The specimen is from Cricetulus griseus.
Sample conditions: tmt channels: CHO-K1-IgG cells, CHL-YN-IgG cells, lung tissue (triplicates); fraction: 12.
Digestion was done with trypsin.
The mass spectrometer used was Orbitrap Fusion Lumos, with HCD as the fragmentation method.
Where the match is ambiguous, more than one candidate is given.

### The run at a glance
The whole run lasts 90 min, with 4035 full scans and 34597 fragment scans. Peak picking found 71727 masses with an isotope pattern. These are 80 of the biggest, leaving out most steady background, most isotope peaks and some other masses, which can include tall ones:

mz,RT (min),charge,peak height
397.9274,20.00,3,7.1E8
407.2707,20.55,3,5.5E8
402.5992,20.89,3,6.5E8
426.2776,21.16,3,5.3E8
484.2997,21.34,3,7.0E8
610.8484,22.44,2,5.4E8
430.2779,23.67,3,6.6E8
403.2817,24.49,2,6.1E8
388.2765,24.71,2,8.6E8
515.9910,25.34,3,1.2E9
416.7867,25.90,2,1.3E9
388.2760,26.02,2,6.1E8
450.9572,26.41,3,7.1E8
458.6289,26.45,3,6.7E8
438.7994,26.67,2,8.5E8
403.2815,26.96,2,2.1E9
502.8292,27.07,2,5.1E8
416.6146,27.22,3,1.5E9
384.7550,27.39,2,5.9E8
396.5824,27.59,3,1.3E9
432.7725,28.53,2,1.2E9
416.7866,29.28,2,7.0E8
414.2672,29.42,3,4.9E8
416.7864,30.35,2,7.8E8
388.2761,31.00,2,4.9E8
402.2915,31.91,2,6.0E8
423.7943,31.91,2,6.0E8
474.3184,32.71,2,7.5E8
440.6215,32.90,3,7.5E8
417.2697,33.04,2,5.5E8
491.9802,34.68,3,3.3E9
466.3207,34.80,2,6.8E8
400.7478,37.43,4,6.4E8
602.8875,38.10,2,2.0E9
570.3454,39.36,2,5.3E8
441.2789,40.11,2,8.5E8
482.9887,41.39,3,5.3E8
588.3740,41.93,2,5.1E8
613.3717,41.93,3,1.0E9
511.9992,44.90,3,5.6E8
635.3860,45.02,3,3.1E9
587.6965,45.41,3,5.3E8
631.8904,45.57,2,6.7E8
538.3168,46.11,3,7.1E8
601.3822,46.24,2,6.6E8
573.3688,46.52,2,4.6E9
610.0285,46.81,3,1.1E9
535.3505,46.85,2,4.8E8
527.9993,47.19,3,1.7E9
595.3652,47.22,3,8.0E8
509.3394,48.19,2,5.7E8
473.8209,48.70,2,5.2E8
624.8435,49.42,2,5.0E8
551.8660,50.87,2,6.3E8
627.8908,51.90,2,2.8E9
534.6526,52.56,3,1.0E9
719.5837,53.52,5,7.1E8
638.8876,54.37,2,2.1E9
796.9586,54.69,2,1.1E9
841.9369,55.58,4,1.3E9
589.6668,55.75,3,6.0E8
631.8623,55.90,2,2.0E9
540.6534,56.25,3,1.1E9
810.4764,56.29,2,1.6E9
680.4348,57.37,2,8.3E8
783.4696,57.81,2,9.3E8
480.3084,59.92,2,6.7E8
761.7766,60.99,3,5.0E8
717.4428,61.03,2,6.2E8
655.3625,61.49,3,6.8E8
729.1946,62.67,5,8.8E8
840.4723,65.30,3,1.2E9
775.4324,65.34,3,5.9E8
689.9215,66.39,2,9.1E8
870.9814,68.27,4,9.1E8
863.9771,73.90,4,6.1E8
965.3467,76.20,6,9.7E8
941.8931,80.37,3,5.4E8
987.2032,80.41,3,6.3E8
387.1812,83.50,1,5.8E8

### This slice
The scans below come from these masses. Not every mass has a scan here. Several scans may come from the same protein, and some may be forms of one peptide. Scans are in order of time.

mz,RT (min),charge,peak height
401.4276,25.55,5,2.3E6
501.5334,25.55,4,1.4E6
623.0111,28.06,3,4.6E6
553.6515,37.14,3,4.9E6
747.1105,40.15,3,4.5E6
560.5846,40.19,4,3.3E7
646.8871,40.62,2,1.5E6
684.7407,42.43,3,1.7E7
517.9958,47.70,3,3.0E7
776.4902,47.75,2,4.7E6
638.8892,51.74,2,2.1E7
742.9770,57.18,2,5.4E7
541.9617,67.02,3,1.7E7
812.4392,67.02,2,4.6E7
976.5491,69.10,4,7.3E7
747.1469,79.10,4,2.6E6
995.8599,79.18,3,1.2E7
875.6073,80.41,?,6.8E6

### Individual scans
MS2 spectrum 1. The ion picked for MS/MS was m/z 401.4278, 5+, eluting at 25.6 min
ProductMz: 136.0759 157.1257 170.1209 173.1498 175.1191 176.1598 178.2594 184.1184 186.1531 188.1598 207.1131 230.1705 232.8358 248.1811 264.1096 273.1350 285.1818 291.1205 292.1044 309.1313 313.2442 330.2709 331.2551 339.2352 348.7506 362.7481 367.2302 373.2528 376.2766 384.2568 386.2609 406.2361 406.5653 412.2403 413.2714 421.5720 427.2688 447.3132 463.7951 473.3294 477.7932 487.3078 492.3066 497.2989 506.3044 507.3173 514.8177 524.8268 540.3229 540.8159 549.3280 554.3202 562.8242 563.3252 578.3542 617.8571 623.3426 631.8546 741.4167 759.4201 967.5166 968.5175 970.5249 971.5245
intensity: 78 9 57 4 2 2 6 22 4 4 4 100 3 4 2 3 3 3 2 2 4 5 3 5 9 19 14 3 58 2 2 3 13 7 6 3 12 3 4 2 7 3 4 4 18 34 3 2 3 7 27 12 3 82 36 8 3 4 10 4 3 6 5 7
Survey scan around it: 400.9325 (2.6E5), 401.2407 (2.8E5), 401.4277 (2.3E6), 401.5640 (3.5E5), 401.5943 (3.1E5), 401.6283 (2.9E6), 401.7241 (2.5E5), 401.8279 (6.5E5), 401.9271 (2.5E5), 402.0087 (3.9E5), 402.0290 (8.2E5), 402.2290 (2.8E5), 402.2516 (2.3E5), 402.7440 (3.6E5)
Possible peptides: {"[+229.1629]-HK[+229.1629]ETGNHYAMK[+229.1629]": "99%"}
Source protein: cAMP-dependent protein kinase catalytic subunit alpha (PRKACA, P25321)
Peak identities: y1+ 376.2766, y2+ 507.3173, y3+ 578.3542, y4+ 741.4167, b1+ 367.2302, b1++ 184.1184, b2++ 362.7481, b3++ 427.2688, b3+++ 285.1818, b4++ 477.7932, b5++ 506.3044, b6++ 563.3252, b7++ 631.8546, b7+++ 421.5720, b5-H2O++ 497.2989, b6-H2O++ 554.3202, b7-NH3++ 623.3426, a1+ 339.2352, internal GNH 309.1313, internal K[+229.1629]E 487.3078, immonium Y 136.0759, cleaved tag 230.1705

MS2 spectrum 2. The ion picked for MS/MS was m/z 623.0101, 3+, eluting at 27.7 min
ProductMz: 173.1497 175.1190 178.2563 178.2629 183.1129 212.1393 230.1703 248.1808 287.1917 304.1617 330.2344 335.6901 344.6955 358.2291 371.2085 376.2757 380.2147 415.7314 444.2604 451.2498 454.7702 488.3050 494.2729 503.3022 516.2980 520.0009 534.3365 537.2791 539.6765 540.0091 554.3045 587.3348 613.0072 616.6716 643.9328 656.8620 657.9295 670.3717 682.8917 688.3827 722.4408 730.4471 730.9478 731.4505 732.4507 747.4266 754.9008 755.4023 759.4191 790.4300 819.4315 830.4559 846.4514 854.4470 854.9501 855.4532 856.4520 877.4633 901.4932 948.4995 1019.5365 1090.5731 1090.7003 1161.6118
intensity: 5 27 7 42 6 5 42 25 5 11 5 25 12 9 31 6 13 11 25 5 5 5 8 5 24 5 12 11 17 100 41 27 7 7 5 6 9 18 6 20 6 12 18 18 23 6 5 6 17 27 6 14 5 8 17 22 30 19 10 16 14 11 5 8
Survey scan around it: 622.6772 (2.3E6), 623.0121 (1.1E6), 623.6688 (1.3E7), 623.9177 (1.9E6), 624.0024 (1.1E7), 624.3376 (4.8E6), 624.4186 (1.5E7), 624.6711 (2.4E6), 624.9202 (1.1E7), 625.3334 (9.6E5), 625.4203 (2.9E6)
Possible peptides: {"[+229.1629]-GASAATAAAASPRPPQGR isolated at M+1": "99%"}
Source protein: Dolichol-phosphate mannosyltransferase subunit 1 (DPM1, Q9WU83)
Peak identities: y1+ 175.1190, y5+ 554.3045, y16++ 754.9008, b1+ 287.1917, b2+ 358.2291, b4+ 516.2980, b5+ 587.3348, b6+ 688.3827, b7+ 759.4191, b8+ 830.4559, b9+ 901.4932, b13++ 656.8620, b17++ 846.4514, y5-NH3+ 537.2791, y8-NH3+ 877.4633, y9-NH3+ 948.4995, y10-NH3+ 1019.5365, y11-NH3+ 1090.5731, y12-NH3+ 1161.6118, b6-H2O+ 670.3717, a2+ 330.2344, a4+ 488.3050, parent-H2O+++ 616.6716, cleaved tag 230.1703, y16++ M+1 755.4023

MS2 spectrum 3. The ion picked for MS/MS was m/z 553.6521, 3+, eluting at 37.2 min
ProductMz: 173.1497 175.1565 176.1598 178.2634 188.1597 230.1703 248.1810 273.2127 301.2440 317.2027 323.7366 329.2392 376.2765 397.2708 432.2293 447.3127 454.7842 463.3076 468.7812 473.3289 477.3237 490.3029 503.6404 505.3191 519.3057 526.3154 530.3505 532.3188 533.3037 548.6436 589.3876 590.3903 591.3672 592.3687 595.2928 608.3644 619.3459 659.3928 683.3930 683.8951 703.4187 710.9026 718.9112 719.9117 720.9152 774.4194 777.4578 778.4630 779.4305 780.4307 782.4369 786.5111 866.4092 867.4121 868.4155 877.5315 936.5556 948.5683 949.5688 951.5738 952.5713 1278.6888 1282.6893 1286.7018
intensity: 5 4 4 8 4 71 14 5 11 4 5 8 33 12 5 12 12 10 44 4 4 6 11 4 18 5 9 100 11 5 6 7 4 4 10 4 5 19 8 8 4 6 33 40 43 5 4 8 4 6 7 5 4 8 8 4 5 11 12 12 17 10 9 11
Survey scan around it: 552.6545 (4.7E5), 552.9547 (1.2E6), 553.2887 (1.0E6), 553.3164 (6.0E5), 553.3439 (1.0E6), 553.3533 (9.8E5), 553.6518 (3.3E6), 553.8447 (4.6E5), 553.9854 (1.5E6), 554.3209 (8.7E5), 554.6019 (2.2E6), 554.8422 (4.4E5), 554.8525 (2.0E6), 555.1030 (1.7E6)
Possible peptides: {"[+229.1629]-SK[+229.1629]FDEM[+15.9949]AK[+229.1629]": "90%"}
Source protein: High mobility group protein B3 (Hmgb3, G3I4B3)
Peak identities: y1+ 376.2765, y2+ 447.3127, b1+ 317.2027, b4+ 936.5556, b4++ 468.7812, b5++ 533.3037, y3-CH4SO+ 530.3505, y4-CH4SO+ 659.3928, y5-CH4SO+ 774.4194, parent-CH4SO+++ 532.3188, cleaved tag 230.1703

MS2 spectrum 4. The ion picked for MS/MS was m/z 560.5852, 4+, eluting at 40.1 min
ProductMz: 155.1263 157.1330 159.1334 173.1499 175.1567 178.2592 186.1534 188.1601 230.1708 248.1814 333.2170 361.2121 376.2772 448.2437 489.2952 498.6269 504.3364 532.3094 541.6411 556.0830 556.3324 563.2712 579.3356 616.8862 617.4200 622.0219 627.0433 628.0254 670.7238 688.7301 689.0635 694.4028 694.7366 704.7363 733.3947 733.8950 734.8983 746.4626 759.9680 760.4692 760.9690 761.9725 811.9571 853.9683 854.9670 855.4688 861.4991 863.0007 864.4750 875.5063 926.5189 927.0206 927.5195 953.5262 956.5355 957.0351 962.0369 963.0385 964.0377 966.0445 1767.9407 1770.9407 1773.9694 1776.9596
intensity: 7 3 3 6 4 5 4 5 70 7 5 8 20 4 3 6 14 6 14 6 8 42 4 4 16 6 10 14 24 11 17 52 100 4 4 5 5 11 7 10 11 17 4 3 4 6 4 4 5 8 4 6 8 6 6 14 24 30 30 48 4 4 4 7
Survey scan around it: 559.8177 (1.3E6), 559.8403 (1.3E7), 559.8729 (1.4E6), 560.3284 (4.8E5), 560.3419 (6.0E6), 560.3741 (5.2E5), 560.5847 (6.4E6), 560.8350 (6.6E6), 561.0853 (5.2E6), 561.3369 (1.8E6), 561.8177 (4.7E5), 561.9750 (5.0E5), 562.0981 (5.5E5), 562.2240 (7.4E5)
Possible peptides: {"[+229.1629]-MSDSK[+229.1629]K[+229.1629]EELQK[+229.1629]": "99%"}
Source protein: Endoplasmic reticulum resident protein 29 (Erp29, G3H284)
Peak identities: y1+ 376.2772, y2+ 504.3364, y3+ 617.4200, y4+ 746.4626, y5+ 875.5063, y6++ 616.8862, y10+++ 627.0433, b1+ 361.2121, b2+ 448.2437, b3+ 563.2712, b7+++ 498.6269, b8++ 811.9571, b8+++ 541.6411, b9+++ 579.3356, b10+++ 622.0219, a1+ 333.2170, parent-H2O++++ 556.0830, parent-NH3++++ 556.3324, cleaved tag 230.1708

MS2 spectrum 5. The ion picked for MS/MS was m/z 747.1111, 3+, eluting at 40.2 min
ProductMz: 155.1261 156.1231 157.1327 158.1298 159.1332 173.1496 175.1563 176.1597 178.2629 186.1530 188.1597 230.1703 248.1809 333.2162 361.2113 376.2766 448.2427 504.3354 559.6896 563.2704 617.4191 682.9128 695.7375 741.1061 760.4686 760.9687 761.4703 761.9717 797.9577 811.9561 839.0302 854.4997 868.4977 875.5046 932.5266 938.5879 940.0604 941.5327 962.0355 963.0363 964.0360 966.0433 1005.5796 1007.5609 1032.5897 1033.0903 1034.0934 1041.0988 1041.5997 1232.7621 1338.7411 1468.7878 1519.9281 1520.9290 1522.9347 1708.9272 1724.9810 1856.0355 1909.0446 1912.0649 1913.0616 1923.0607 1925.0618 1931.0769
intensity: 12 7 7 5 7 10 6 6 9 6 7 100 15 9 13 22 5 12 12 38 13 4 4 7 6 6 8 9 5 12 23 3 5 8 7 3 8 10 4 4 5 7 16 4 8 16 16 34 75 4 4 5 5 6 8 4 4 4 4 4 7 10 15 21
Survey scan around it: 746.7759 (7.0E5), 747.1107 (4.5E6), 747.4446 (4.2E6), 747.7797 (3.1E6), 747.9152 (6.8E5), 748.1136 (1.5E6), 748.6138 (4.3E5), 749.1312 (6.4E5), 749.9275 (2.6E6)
The same neutral mass as scan 4, at another charge and at about the same time. The peaks in common include scan 4's b1+, b2+, b3+, b8++, y1+, y2+, y3+ and y5+.
Possible peptides: {"[+229.1629]-MSDSK[+229.1629]K[+229.1629]EELQK[+229.1629]": "99%"}
Source protein: Endoplasmic reticulum resident protein 29 (Erp29, G3H284)
Peak identities: y1+ 376.2766, y2+ 504.3354, y3+ 617.4191, y5+ 875.5046, y6+ 1232.7621, y8++ 839.0302, y8+++ 559.6896, y10++ 940.0604, b1+ 361.2113, b2+ 448.2427, b3+ 563.2704, b5+ 1007.5609, b6++ 682.9128, b8++ 811.9561, b9++ 868.4977, b10++ 932.5266, a1+ 333.2162, parent-H2O+++ 741.1061, cleaved tag 230.1703

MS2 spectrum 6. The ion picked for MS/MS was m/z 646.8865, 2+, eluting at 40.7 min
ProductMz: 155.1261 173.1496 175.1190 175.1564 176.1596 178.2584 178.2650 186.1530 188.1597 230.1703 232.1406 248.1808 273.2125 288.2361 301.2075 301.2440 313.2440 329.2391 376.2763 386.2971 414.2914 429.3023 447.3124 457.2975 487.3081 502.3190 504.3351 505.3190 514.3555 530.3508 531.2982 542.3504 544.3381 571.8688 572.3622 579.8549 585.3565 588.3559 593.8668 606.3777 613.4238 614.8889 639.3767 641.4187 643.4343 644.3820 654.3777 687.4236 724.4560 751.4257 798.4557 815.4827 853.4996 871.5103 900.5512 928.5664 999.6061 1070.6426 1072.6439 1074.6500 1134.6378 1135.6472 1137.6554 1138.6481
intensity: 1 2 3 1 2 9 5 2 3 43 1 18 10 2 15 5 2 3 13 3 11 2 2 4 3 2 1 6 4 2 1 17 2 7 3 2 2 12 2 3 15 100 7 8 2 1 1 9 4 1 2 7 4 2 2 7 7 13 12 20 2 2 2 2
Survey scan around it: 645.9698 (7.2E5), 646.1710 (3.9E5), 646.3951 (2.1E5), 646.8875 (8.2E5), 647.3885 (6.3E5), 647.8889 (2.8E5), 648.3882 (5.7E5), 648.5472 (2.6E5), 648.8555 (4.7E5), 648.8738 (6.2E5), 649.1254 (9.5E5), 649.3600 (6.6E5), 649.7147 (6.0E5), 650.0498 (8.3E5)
Possible peptides: {"[+229.1629]-ALQVM[+15.9949]EK[+229.1629]": "99%"}
Source protein: Small ribosomal subunit protein mS27 (Mrps27, G3HIT8)
Peak identities: y1+ 376.2763, y2+ 505.3190, y4+ 751.4257, b1+ 301.2075, b2+ 414.2914, b3+ 542.3504, b4+ 641.4187, y2-H2O+ 487.3081, y3-CH4SO+ 588.3559, y4-CH4SO+ 687.4236, y5-CH4SO+ 815.4827, y6-CH4SO+ 928.5664, b5-CH4SO+ 724.4560, b6-CH4SO+ 853.4996, a1+ 273.2125, a2+ 386.2971, a3+ 514.3555, a4+ 613.4238, parent-CH4SO++ 614.8889, cleaved tag 230.1703

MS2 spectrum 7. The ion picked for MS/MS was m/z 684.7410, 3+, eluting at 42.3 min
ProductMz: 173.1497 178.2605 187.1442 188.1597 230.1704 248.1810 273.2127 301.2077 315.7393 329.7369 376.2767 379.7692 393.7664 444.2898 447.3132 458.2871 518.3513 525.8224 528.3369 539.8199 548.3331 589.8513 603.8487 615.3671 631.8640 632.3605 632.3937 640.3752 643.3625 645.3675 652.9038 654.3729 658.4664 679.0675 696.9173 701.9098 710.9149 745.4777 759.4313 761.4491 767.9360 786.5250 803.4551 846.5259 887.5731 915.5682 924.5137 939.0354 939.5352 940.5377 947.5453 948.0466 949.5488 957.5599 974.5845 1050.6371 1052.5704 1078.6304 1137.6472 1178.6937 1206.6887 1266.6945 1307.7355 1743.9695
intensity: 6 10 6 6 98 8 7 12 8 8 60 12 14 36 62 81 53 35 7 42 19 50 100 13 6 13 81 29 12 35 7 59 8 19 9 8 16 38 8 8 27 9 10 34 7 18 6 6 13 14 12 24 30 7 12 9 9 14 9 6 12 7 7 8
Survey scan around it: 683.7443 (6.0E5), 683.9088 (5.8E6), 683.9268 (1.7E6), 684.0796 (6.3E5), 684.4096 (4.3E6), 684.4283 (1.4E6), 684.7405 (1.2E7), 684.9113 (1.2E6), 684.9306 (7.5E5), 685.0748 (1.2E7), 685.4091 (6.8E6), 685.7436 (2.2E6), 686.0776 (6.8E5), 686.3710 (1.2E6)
Possible peptides: {"[+229.1629]-AK[+229.1629]QEYQTLNAAK[+229.1629]": "99%"}
Source protein: Small ribosomal subunit protein mS27 (Mrps27, G3HIT8)
Peak identities: y1+ 376.2767, y2+ 447.3132, y3+ 518.3513, y4+ 632.3937, y5+ 745.4777, y6+ 846.5259, y7+ 974.5845, y8+ 1137.6472, y9+ 1266.6945, b1+ 301.2077, b2+ 658.4664, b2++ 329.7369, b3+ 786.5250, b3++ 393.7664, b4+ 915.5682, b4++ 458.2871, b5+ 1078.6304, b5++ 539.8199, b6+ 1206.6887, b6++ 603.8487, b7+ 1307.7355, b7++ 654.3729, b8++ 710.9149, b9++ 767.9360, b10++ 803.4551, y4-NH3+ 615.3671, y7-NH3+ 957.5599, b7-H2O++ 645.3675, b8-H2O++ 701.9098, a1+ 273.2127, a4+ 887.5731, a5+ 1050.6371, a6+ 1178.6937, parent-NH3+++ 679.0675, cleaved tag 230.1704

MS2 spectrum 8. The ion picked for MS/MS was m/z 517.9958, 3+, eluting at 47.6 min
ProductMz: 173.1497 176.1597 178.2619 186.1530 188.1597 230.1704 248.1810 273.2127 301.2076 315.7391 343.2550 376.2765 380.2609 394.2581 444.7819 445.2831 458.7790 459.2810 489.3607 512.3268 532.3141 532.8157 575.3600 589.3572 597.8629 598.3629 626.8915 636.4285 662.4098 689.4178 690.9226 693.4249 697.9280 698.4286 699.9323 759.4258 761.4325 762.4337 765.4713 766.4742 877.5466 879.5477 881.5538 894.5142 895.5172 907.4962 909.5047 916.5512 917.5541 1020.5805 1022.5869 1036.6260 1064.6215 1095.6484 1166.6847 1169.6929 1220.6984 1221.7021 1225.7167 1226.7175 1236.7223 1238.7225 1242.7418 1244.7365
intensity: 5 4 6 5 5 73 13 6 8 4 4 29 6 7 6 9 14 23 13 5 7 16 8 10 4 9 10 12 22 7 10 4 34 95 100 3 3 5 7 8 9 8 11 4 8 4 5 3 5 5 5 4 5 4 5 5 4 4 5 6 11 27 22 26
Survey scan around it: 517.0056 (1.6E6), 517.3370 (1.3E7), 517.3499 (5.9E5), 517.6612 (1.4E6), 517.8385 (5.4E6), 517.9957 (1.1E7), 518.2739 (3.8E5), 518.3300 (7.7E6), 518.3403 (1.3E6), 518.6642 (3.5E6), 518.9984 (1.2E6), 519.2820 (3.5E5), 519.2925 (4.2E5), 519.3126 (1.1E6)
Possible peptides: {"[+229.1629]-AK[+229.1629]EEFLK[+229.1629]": "90%"}
Source protein: cAMP-dependent protein kinase catalytic subunit alpha (PRKACA, P25321)
Peak identities: y1+ 376.2765, y2+ 489.3607, y3+ 636.4285, y4+ 765.4713, y5+ 894.5142, b1+ 301.2076, b3++ 394.2581, b4+ 916.5512, b4++ 458.7790, b5++ 532.3141, a1+ 273.2127, cleaved tag 230.1704

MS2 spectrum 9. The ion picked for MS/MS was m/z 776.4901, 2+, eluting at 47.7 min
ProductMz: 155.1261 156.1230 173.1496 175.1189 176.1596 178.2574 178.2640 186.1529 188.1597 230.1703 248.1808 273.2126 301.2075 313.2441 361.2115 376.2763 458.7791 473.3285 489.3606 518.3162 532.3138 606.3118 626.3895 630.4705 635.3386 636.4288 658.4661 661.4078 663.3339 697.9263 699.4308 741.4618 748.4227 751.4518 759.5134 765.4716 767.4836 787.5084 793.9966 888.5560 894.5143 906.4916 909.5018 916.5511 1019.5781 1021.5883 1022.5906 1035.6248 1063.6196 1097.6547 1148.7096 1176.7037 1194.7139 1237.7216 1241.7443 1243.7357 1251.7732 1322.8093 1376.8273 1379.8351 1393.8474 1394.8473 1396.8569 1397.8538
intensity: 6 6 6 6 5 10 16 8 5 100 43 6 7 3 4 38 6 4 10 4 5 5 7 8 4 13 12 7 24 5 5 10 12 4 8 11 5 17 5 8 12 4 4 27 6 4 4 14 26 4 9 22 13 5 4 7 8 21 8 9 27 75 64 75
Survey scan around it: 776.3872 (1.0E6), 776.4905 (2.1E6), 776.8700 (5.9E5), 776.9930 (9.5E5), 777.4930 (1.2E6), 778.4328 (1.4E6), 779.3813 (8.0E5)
The same neutral mass as scan 8, in a different charge state and at about the same time. Recurring here: scan 8's b4+, b4++, b5++, y1+, y2+, y3+, y4+ and y5+.
Possible peptides: {"[+229.1629]-AK[+229.1629]EEFLK[+229.1629]": "99%"}
Source protein: cAMP-dependent protein kinase catalytic subunit alpha (PRKACA, P25321)
Peak identities: y1+ 376.2763, y2+ 489.3606, y3+ 636.4288, y4+ 765.4716, y5+ 894.5143, y6+ 1251.7732, y6++ 626.3895, b1+ 301.2075, b2+ 658.4661, b3+ 787.5084, b4+ 916.5511, b4++ 458.7791, b5+ 1063.6196, b5++ 532.3138, b6+ 1176.7037, a1+ 273.2126, a2+ 630.4705, a3+ 759.5134, a4+ 888.5560, a5+ 1035.6248, a6+ 1148.7096, parent-H2O++ 767.4836, cleaved tag 230.1703

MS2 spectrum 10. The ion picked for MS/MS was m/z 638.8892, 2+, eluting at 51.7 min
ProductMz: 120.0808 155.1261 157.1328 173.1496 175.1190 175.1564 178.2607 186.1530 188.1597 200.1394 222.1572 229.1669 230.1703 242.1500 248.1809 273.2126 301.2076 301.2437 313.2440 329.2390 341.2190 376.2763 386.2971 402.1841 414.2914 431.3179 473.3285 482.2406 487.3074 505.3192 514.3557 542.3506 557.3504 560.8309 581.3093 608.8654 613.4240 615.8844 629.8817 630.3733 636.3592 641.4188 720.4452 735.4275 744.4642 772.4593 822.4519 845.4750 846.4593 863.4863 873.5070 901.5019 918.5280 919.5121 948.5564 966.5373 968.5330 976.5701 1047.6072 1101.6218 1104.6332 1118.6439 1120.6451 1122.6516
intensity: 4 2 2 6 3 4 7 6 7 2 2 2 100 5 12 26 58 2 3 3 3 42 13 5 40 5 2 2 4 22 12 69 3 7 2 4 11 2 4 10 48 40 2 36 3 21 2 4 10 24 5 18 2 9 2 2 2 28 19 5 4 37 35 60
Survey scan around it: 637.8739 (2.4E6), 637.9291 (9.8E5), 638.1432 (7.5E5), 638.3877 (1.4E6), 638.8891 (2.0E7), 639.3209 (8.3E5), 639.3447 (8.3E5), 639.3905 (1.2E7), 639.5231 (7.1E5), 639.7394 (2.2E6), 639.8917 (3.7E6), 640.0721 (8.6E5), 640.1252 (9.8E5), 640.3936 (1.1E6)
Against scan 6, the neutral mass is about 15.99 Da lighter. Recurring here: that scan's b1+, b2+, b3+, b4+, y1+ and y2+. Moved by the same mass: that scan's y4+ to 735.4275.
Possible peptides: {"[+229.1629]-ALQVMEK[+229.1629]": "99%"}
Source protein: Small ribosomal subunit protein mS27 (Mrps27, G3HIT8)
Peak identities: y1+ 376.2763, y2+ 505.3192, y3+ 636.3592, y4+ 735.4275, y5+ 863.4863, y6+ 976.5701, b1+ 301.2076, b2+ 414.2914, b3+ 542.3506, b4+ 641.4188, b5+ 772.4593, b6+ 901.5019, y2-H2O+ 487.3074, y5-H2O+ 845.4750, y5-NH3+ 846.4593, a1+ 273.2126, a2+ 386.2971, a3+ 514.3557, a4+ 613.4240, a5+ 744.4642, a6+ 873.5070, parent-H2O++ 629.8817, parent-NH3++ 630.3733, internal LQ 242.1500, internal LQV 341.2190, cleaved tag 230.1703

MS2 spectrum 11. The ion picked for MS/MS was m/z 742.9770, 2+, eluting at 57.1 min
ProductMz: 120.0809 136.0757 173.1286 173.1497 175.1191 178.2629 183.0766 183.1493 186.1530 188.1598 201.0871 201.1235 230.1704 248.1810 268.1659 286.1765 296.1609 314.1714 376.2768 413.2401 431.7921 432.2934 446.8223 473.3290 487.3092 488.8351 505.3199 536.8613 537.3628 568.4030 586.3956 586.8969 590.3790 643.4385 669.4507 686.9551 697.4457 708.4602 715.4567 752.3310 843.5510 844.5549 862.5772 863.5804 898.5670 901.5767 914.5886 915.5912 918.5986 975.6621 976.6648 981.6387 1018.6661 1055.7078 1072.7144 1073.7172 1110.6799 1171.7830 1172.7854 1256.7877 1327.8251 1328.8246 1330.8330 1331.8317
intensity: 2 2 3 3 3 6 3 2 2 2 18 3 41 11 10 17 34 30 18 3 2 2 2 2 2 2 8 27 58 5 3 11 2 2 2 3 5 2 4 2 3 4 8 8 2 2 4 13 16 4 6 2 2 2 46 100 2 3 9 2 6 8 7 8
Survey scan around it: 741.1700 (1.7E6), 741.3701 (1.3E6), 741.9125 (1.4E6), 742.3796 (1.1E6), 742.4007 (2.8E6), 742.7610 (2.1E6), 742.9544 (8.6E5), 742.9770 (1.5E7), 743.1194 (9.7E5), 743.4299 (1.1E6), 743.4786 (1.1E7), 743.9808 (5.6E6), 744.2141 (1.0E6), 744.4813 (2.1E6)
Possible peptides: {"[+42.0106]-ASLVPLK[+229.1629]EK[+229.1629]": "99%"}
Source protein: ATP synthase F(0) complex subunit f, mitochondrial (Atp5mf, A0A8C2MD74)
Peak identities: y1+ 376.2768, y2+ 505.3199, y3+ 862.5772, y4+ 975.6621, y5+ 1072.7144, y5++ 536.8613, y6+ 1171.7830, y6++ 586.3956, b2+ 201.0871, b3+ 314.1714, b4+ 413.2401, y2-H2O+ 487.3092, b2-H2O+ 183.0766, b3-H2O+ 296.1609, a3+ 286.1765, internal PLK[+229.1629] 568.4030, internal PLK[+229.1629]E 697.4457, cleaved tag 230.1704, y3+ M+1 863.5804

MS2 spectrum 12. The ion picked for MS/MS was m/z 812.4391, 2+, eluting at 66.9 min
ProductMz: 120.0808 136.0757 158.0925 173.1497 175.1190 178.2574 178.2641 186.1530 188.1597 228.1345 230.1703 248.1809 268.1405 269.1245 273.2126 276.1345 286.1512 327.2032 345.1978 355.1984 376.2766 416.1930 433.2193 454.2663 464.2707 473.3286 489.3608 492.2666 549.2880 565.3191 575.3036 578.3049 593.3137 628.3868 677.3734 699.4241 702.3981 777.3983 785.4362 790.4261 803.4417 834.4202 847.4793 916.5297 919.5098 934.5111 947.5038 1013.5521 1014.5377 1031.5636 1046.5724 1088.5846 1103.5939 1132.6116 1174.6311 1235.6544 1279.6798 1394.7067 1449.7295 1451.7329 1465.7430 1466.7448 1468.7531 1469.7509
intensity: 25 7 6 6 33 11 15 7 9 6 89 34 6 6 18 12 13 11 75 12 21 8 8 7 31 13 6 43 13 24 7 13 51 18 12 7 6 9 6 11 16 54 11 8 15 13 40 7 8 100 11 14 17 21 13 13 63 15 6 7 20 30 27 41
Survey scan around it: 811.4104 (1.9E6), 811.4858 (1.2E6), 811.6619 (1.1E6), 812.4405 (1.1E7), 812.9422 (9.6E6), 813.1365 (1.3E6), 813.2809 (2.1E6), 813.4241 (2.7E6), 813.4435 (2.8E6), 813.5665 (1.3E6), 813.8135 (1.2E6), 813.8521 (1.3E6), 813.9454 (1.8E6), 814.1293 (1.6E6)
Possible peptides: {"[+229.1629]-DFTPSGIVGAFQR": "99%"}
Source protein: ATP synthase F(0) complex subunit f, mitochondrial (Atp5mf, A0A8C2MD74)
Peak identities: y1+ 175.1190, y5+ 578.3049, y6+ 677.3734, y8+ 847.4793, y9+ 934.5111, y10+ 1031.5636, y11+ 1132.6116, y12+ 1279.6798, b1+ 345.1978, b2+ 492.2666, b3+ 593.3137, b5+ 777.3983, b6+ 834.4202, b7+ 947.5038, b8+ 1046.5724, b9+ 1103.5939, b10+ 1174.6311, y1-NH3+ 158.0925, y2-NH3+ 286.1512, y3-NH3+ 433.2193, y10-H2O+ 1013.5521, y10-NH3+ 1014.5377, b3-H2O+ 575.3036, a2+ 464.2707, a3+ 565.3191, a7+ 919.5098, internal VGA 228.1345, internal FQ 276.1345, internal GIVG 327.2032, internal PSGI 355.1984, internal PSGIV 454.2663, immonium F 120.0808, cleaved tag 230.1703

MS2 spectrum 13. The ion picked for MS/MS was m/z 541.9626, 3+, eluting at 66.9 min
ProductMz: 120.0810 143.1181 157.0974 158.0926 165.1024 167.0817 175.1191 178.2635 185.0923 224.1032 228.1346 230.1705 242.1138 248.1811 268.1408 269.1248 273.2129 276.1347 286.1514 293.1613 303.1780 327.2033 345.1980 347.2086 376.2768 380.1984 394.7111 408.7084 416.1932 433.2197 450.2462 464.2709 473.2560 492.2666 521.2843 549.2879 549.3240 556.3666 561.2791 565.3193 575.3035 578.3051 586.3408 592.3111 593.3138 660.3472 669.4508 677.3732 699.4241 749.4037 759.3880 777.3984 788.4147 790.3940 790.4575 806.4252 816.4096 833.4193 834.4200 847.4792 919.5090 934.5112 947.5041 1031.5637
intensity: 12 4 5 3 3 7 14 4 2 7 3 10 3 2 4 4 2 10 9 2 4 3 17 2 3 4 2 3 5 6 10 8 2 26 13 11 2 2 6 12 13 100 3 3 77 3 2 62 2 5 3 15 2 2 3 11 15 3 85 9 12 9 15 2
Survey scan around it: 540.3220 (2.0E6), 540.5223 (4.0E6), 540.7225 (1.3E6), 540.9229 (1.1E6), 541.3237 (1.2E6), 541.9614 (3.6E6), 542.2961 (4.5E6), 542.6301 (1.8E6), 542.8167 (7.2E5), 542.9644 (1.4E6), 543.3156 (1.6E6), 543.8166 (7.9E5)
The same neutral mass as scan 12, in a different charge state and at about the same time. Shared peaks include that scan's b6+, b7+, y1+, y5+, y6+, y8+, y9+ and y10+.
Possible peptides: {"[+229.1629]-DFTPSGIVGAFQR": "99%"}
Source protein: ATP synthase F(0) complex subunit f, mitochondrial (Atp5mf, A0A8C2MD74)
Peak identities: y1+ 175.1191, y2+ 303.1780, y3+ 450.2462, y4+ 521.2843, y5+ 578.3051, y6+ 677.3732, y7+ 790.4575, y8+ 847.4792, y9+ 934.5112, y10+ 1031.5637, b1+ 345.1980, b2+ 492.2666, b3+ 593.3138, b5+ 777.3984, b6+ 834.4200, b7+ 947.5041, y1-NH3+ 158.0926, y2-NH3+ 286.1514, y3-NH3+ 433.2197, y5-NH3+ 561.2791, y6-NH3+ 660.3472, b3-H2O+ 575.3035, b5-H2O+ 759.3880, b6-H2O+ 816.4096, a2+ 464.2709, a3+ 565.3193, a5+ 749.4037, a6+ 806.4252, a7+ 919.5090, internal VG 157.0974, internal PS-H2O 167.0817, internal PS 185.0923, internal PSG-H2O 224.1032, internal VGA 228.1346, internal PSG 242.1138, internal FQ 276.1347, internal GIVG 327.2033, immonium F 120.0810, cleaved tag 230.1705

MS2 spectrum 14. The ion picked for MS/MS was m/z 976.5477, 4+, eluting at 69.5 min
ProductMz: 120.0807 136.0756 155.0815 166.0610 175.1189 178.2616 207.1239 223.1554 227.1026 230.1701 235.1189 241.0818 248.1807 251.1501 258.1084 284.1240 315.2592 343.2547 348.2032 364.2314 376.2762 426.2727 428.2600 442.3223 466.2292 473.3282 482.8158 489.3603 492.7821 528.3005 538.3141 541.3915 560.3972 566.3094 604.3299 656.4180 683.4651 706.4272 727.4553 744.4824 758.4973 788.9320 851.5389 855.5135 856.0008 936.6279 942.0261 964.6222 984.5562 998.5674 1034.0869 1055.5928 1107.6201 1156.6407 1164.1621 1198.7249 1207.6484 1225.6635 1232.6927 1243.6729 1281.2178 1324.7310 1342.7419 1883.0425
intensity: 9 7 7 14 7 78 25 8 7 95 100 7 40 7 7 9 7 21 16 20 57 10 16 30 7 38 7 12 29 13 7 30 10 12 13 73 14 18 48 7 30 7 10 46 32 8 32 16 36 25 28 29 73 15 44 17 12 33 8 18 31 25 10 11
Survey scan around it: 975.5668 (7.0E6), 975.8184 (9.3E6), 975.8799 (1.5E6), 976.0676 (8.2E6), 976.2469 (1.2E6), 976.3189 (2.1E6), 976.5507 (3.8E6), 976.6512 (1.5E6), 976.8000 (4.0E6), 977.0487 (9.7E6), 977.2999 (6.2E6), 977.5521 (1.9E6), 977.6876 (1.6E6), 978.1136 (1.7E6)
Possible peptides: {"[+229.1629]-IVVDAQEATSVPHIFAIGDVAEGRPELTPTAIK[+229.1629]": "99%"}
Source protein: thioredoxin-disulfide reductase (NADPH) (Txnrd2, A0A9J7H1R9)
Peak identities: y1+ 376.2762, y2+ 489.3603, y3+ 560.3972, y5+ 758.4973, y9+ 1198.7249, y11++ 706.4272, y14++ 856.0008, y16+ 1883.0425, y16++ 942.0261, y17++ 998.5674, y18++ 1034.0869, y19++ 1107.6201, y20++ 1164.1621, y21++ 1232.6927, y22++ 1281.2178, b1+ 343.2547, b2+ 442.3223, b3+ 541.3915, b4+ 656.4180, b5+ 727.4553, b6+ 855.5135, b7+ 984.5562, b8+ 1055.5928, b9+ 1156.6407, b10+ 1243.6729, b11+ 1342.7419, b13++ 788.9320, b10-H2O+ 1225.6635, b11-H2O+ 1324.7310, a1+ 315.2592, internal PH-CO 207.1239, internal HI-CO 223.1554, internal PE 227.1026, internal PH 235.1189, internal HI 251.1501, internal QE 258.1084, internal PHI 348.2032, internal PHIFA 566.3094, immonium F 120.0807, cleaved tag 230.1701

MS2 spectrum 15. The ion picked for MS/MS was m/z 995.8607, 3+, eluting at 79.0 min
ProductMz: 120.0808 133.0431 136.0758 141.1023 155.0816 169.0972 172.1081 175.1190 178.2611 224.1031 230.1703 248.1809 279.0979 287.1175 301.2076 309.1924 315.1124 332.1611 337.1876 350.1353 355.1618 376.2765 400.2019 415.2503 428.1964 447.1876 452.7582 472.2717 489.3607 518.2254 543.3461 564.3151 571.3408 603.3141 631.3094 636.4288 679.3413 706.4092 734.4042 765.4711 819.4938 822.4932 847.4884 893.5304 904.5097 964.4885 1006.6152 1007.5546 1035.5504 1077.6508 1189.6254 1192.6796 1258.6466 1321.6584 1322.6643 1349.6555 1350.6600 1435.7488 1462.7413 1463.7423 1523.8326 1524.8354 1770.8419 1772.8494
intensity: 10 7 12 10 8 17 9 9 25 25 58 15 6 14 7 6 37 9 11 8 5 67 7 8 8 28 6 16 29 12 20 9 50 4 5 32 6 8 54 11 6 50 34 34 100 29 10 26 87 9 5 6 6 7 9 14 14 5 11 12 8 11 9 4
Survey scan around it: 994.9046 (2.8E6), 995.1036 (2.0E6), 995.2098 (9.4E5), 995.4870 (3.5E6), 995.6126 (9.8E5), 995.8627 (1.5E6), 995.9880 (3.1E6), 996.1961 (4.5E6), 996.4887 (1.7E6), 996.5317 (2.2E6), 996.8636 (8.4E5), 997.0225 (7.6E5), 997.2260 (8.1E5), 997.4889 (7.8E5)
Possible peptides: {"[+229.1629]-GQGVYLGMPGC[+57.0215]LPAYDALAGEFIK[+229.1629]": "99%"}
Source protein: Endoplasmic reticulum resident protein 29 (Erp29, G3H284)
Peak identities: y1+ 376.2765, y2+ 489.3607, y3+ 636.4288, y4+ 765.4711, y5+ 822.4932, y6+ 893.5304, y7+ 1006.6152, y8+ 1077.6508, y9+ 1192.6796, y12+ 1523.8326, b2+ 415.2503, b3+ 472.2717, b4+ 571.3408, b5+ 734.4042, b6+ 847.4884, b7+ 904.5097, b8+ 1035.5504, b10+ 1189.6254, b11+ 1349.6555, b12+ 1462.7413, a4+ 543.3461, a5+ 706.4092, a6+ 819.4938, a8+ 1007.5546, a11+ 1321.6584, internal PA-CO 141.1023, internal PG 155.0816, internal PA 169.0972, internal YD 279.0979, internal PGC[+57.0215] 315.1124, internal PAY 332.1611, internal AYD 350.1353, internal PGC[+57.0215]L 428.1964, internal PAYD 447.1876, internal PAYDA 518.2254, internal PAYDAL 631.3094, immonium F 120.0808, immonium C(cam) 133.0431, immonium Y 136.0758, cleaved tag 230.1703, a11+ M+1 1322.6643, b11+ M+1 1350.6600, b12+ M+1 1463.7423, y12+ M+1 1524.8354

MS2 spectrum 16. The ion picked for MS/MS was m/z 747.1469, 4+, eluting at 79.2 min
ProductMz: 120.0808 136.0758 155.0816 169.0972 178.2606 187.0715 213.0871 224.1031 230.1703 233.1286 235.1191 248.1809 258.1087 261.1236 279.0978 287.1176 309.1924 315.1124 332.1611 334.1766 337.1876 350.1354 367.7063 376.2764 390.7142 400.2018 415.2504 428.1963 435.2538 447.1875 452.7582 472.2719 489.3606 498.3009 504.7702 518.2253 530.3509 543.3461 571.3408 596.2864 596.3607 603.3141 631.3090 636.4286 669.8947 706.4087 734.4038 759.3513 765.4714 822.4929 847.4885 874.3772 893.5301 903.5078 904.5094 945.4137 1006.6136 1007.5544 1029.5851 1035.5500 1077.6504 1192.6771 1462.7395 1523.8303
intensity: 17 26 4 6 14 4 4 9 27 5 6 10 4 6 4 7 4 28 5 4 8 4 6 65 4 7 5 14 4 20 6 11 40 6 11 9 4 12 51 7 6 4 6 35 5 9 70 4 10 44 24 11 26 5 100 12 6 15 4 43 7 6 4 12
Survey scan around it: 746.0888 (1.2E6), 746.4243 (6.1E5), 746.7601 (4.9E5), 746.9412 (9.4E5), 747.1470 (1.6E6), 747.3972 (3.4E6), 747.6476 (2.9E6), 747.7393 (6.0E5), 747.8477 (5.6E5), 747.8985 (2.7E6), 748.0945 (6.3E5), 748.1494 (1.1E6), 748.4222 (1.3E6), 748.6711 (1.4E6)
The same neutral mass as scan 15, in a different charge state and at about the same time. The peaks in common include scan 15's y3+, y4+, y5+, y6+, y7+, y8+, y9+ and y12+.
Possible peptides: {"[+229.1629]-GQGVYLGMPGC[+57.0215]LPAYDALAGEFIK[+229.1629]": "99%"}
Source protein: Endoplasmic reticulum resident protein 29 (Erp29, G3H284)
Peak identities: y1+ 376.2764, y2+ 489.3606, y3+ 636.4286, y4+ 765.4714, y5+ 822.4929, y6+ 893.5301, y7+ 1006.6136, y8+ 1077.6504, y9+ 1192.6771, y12+ 1523.8303, b2+ 415.2504, b3+ 472.2719, b4+ 571.3408, b5+ 734.4038, b6+ 847.4885, b7+ 904.5094, b8+ 1035.5500, b12+ 1462.7395, a4+ 543.3461, a5+ 706.4087, a8+ 1007.5544, internal PG 155.0816, internal PA 169.0972, internal DA 187.0715, internal AGE 258.1087, internal YD 279.0978, internal PGC[+57.0215] 315.1124, internal PAY 332.1611, internal YLG 334.1766, internal AYD 350.1354, internal PGC[+57.0215]L 428.1963, internal PAYD 447.1875, internal PAYDA 518.2253, internal PGC[+57.0215]LPA 596.2864, internal PAYDAL 631.3090, immonium F 120.0808, immonium Y 136.0758, cleaved tag 230.1703

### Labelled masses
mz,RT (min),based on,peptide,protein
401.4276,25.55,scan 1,[+229.1629]-HK[+229.1629]ETGNHYAMK[+229.1629],PRKACA
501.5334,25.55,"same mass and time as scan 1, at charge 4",[+229.1629]-HK[+229.1629]ETGNHYAMK[+229.1629],PRKACA
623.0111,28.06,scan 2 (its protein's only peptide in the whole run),[+229.1629]-GASAATAAAASPRPPQGR isolated at M+1,DPM1 (rests on one peptide)
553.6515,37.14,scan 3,[+229.1629]-SK[+229.1629]FDEM[+15.9949]AK[+229.1629],Hmgb3
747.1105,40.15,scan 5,[+229.1629]-MSDSK[+229.1629]K[+229.1629]EELQK[+229.1629],Erp29
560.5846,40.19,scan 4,[+229.1629]-MSDSK[+229.1629]K[+229.1629]EELQK[+229.1629],Erp29
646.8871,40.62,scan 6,[+229.1629]-ALQVM[+15.9949]EK[+229.1629],Mrps27
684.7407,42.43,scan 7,[+229.1629]-AK[+229.1629]QEYQTLNAAK[+229.1629],Mrps27
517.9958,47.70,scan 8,[+229.1629]-AK[+229.1629]EEFLK[+229.1629],PRKACA
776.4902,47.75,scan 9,[+229.1629]-AK[+229.1629]EEFLK[+229.1629],PRKACA
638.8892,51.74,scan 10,[+229.1629]-ALQVMEK[+229.1629],Mrps27
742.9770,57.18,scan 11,[+42.0106]-ASLVPLK[+229.1629]EK[+229.1629],Atp5mf
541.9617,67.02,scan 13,[+229.1629]-DFTPSGIVGAFQR,Atp5mf
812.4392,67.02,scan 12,[+229.1629]-DFTPSGIVGAFQR,Atp5mf
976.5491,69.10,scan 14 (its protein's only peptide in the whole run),[+229.1629]-IVVDAQEATSVPHIFAIGDVAEGRPELTPTAIK[+229.1629],Txnrd2 (rests on one peptide)
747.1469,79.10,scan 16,[+229.1629]-GQGVYLGMPGC[+57.0215]LPAYDALAGEFIK[+229.1629],Erp29
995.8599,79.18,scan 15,[+229.1629]-GQGVYLGMPGC[+57.0215]LPAYDALAGEFIK[+229.1629],Erp29
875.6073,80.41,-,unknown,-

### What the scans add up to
- Scans 1, 8 and 9: 2 peptides of cAMP-dependent protein kinase catalytic subunit alpha (PRKACA, P25321). These scans cover residues 23-29 and 63-73 of its 351 residues.
- Scans 4, 5, 15 and 16: 2 peptides of Endoplasmic reticulum resident protein 29 (Erp29, G3H284). These scans cover residues 147-170 and 232-242 of its 260 residues.
- Scans 6, 7 and 10: 2 peptides of Small ribosomal subunit protein mS27 (Mrps27, G3HIT8). These scans cover residues 259-265 and 401-412 of its 415 residues.
- Scans 11, 12 and 13: 2 peptides of ATP synthase F(0) complex subunit f, mitochondrial (Atp5mf, A0A8C2MD74). These scans cover residues 2-10 and 28-40 of its 88 residues.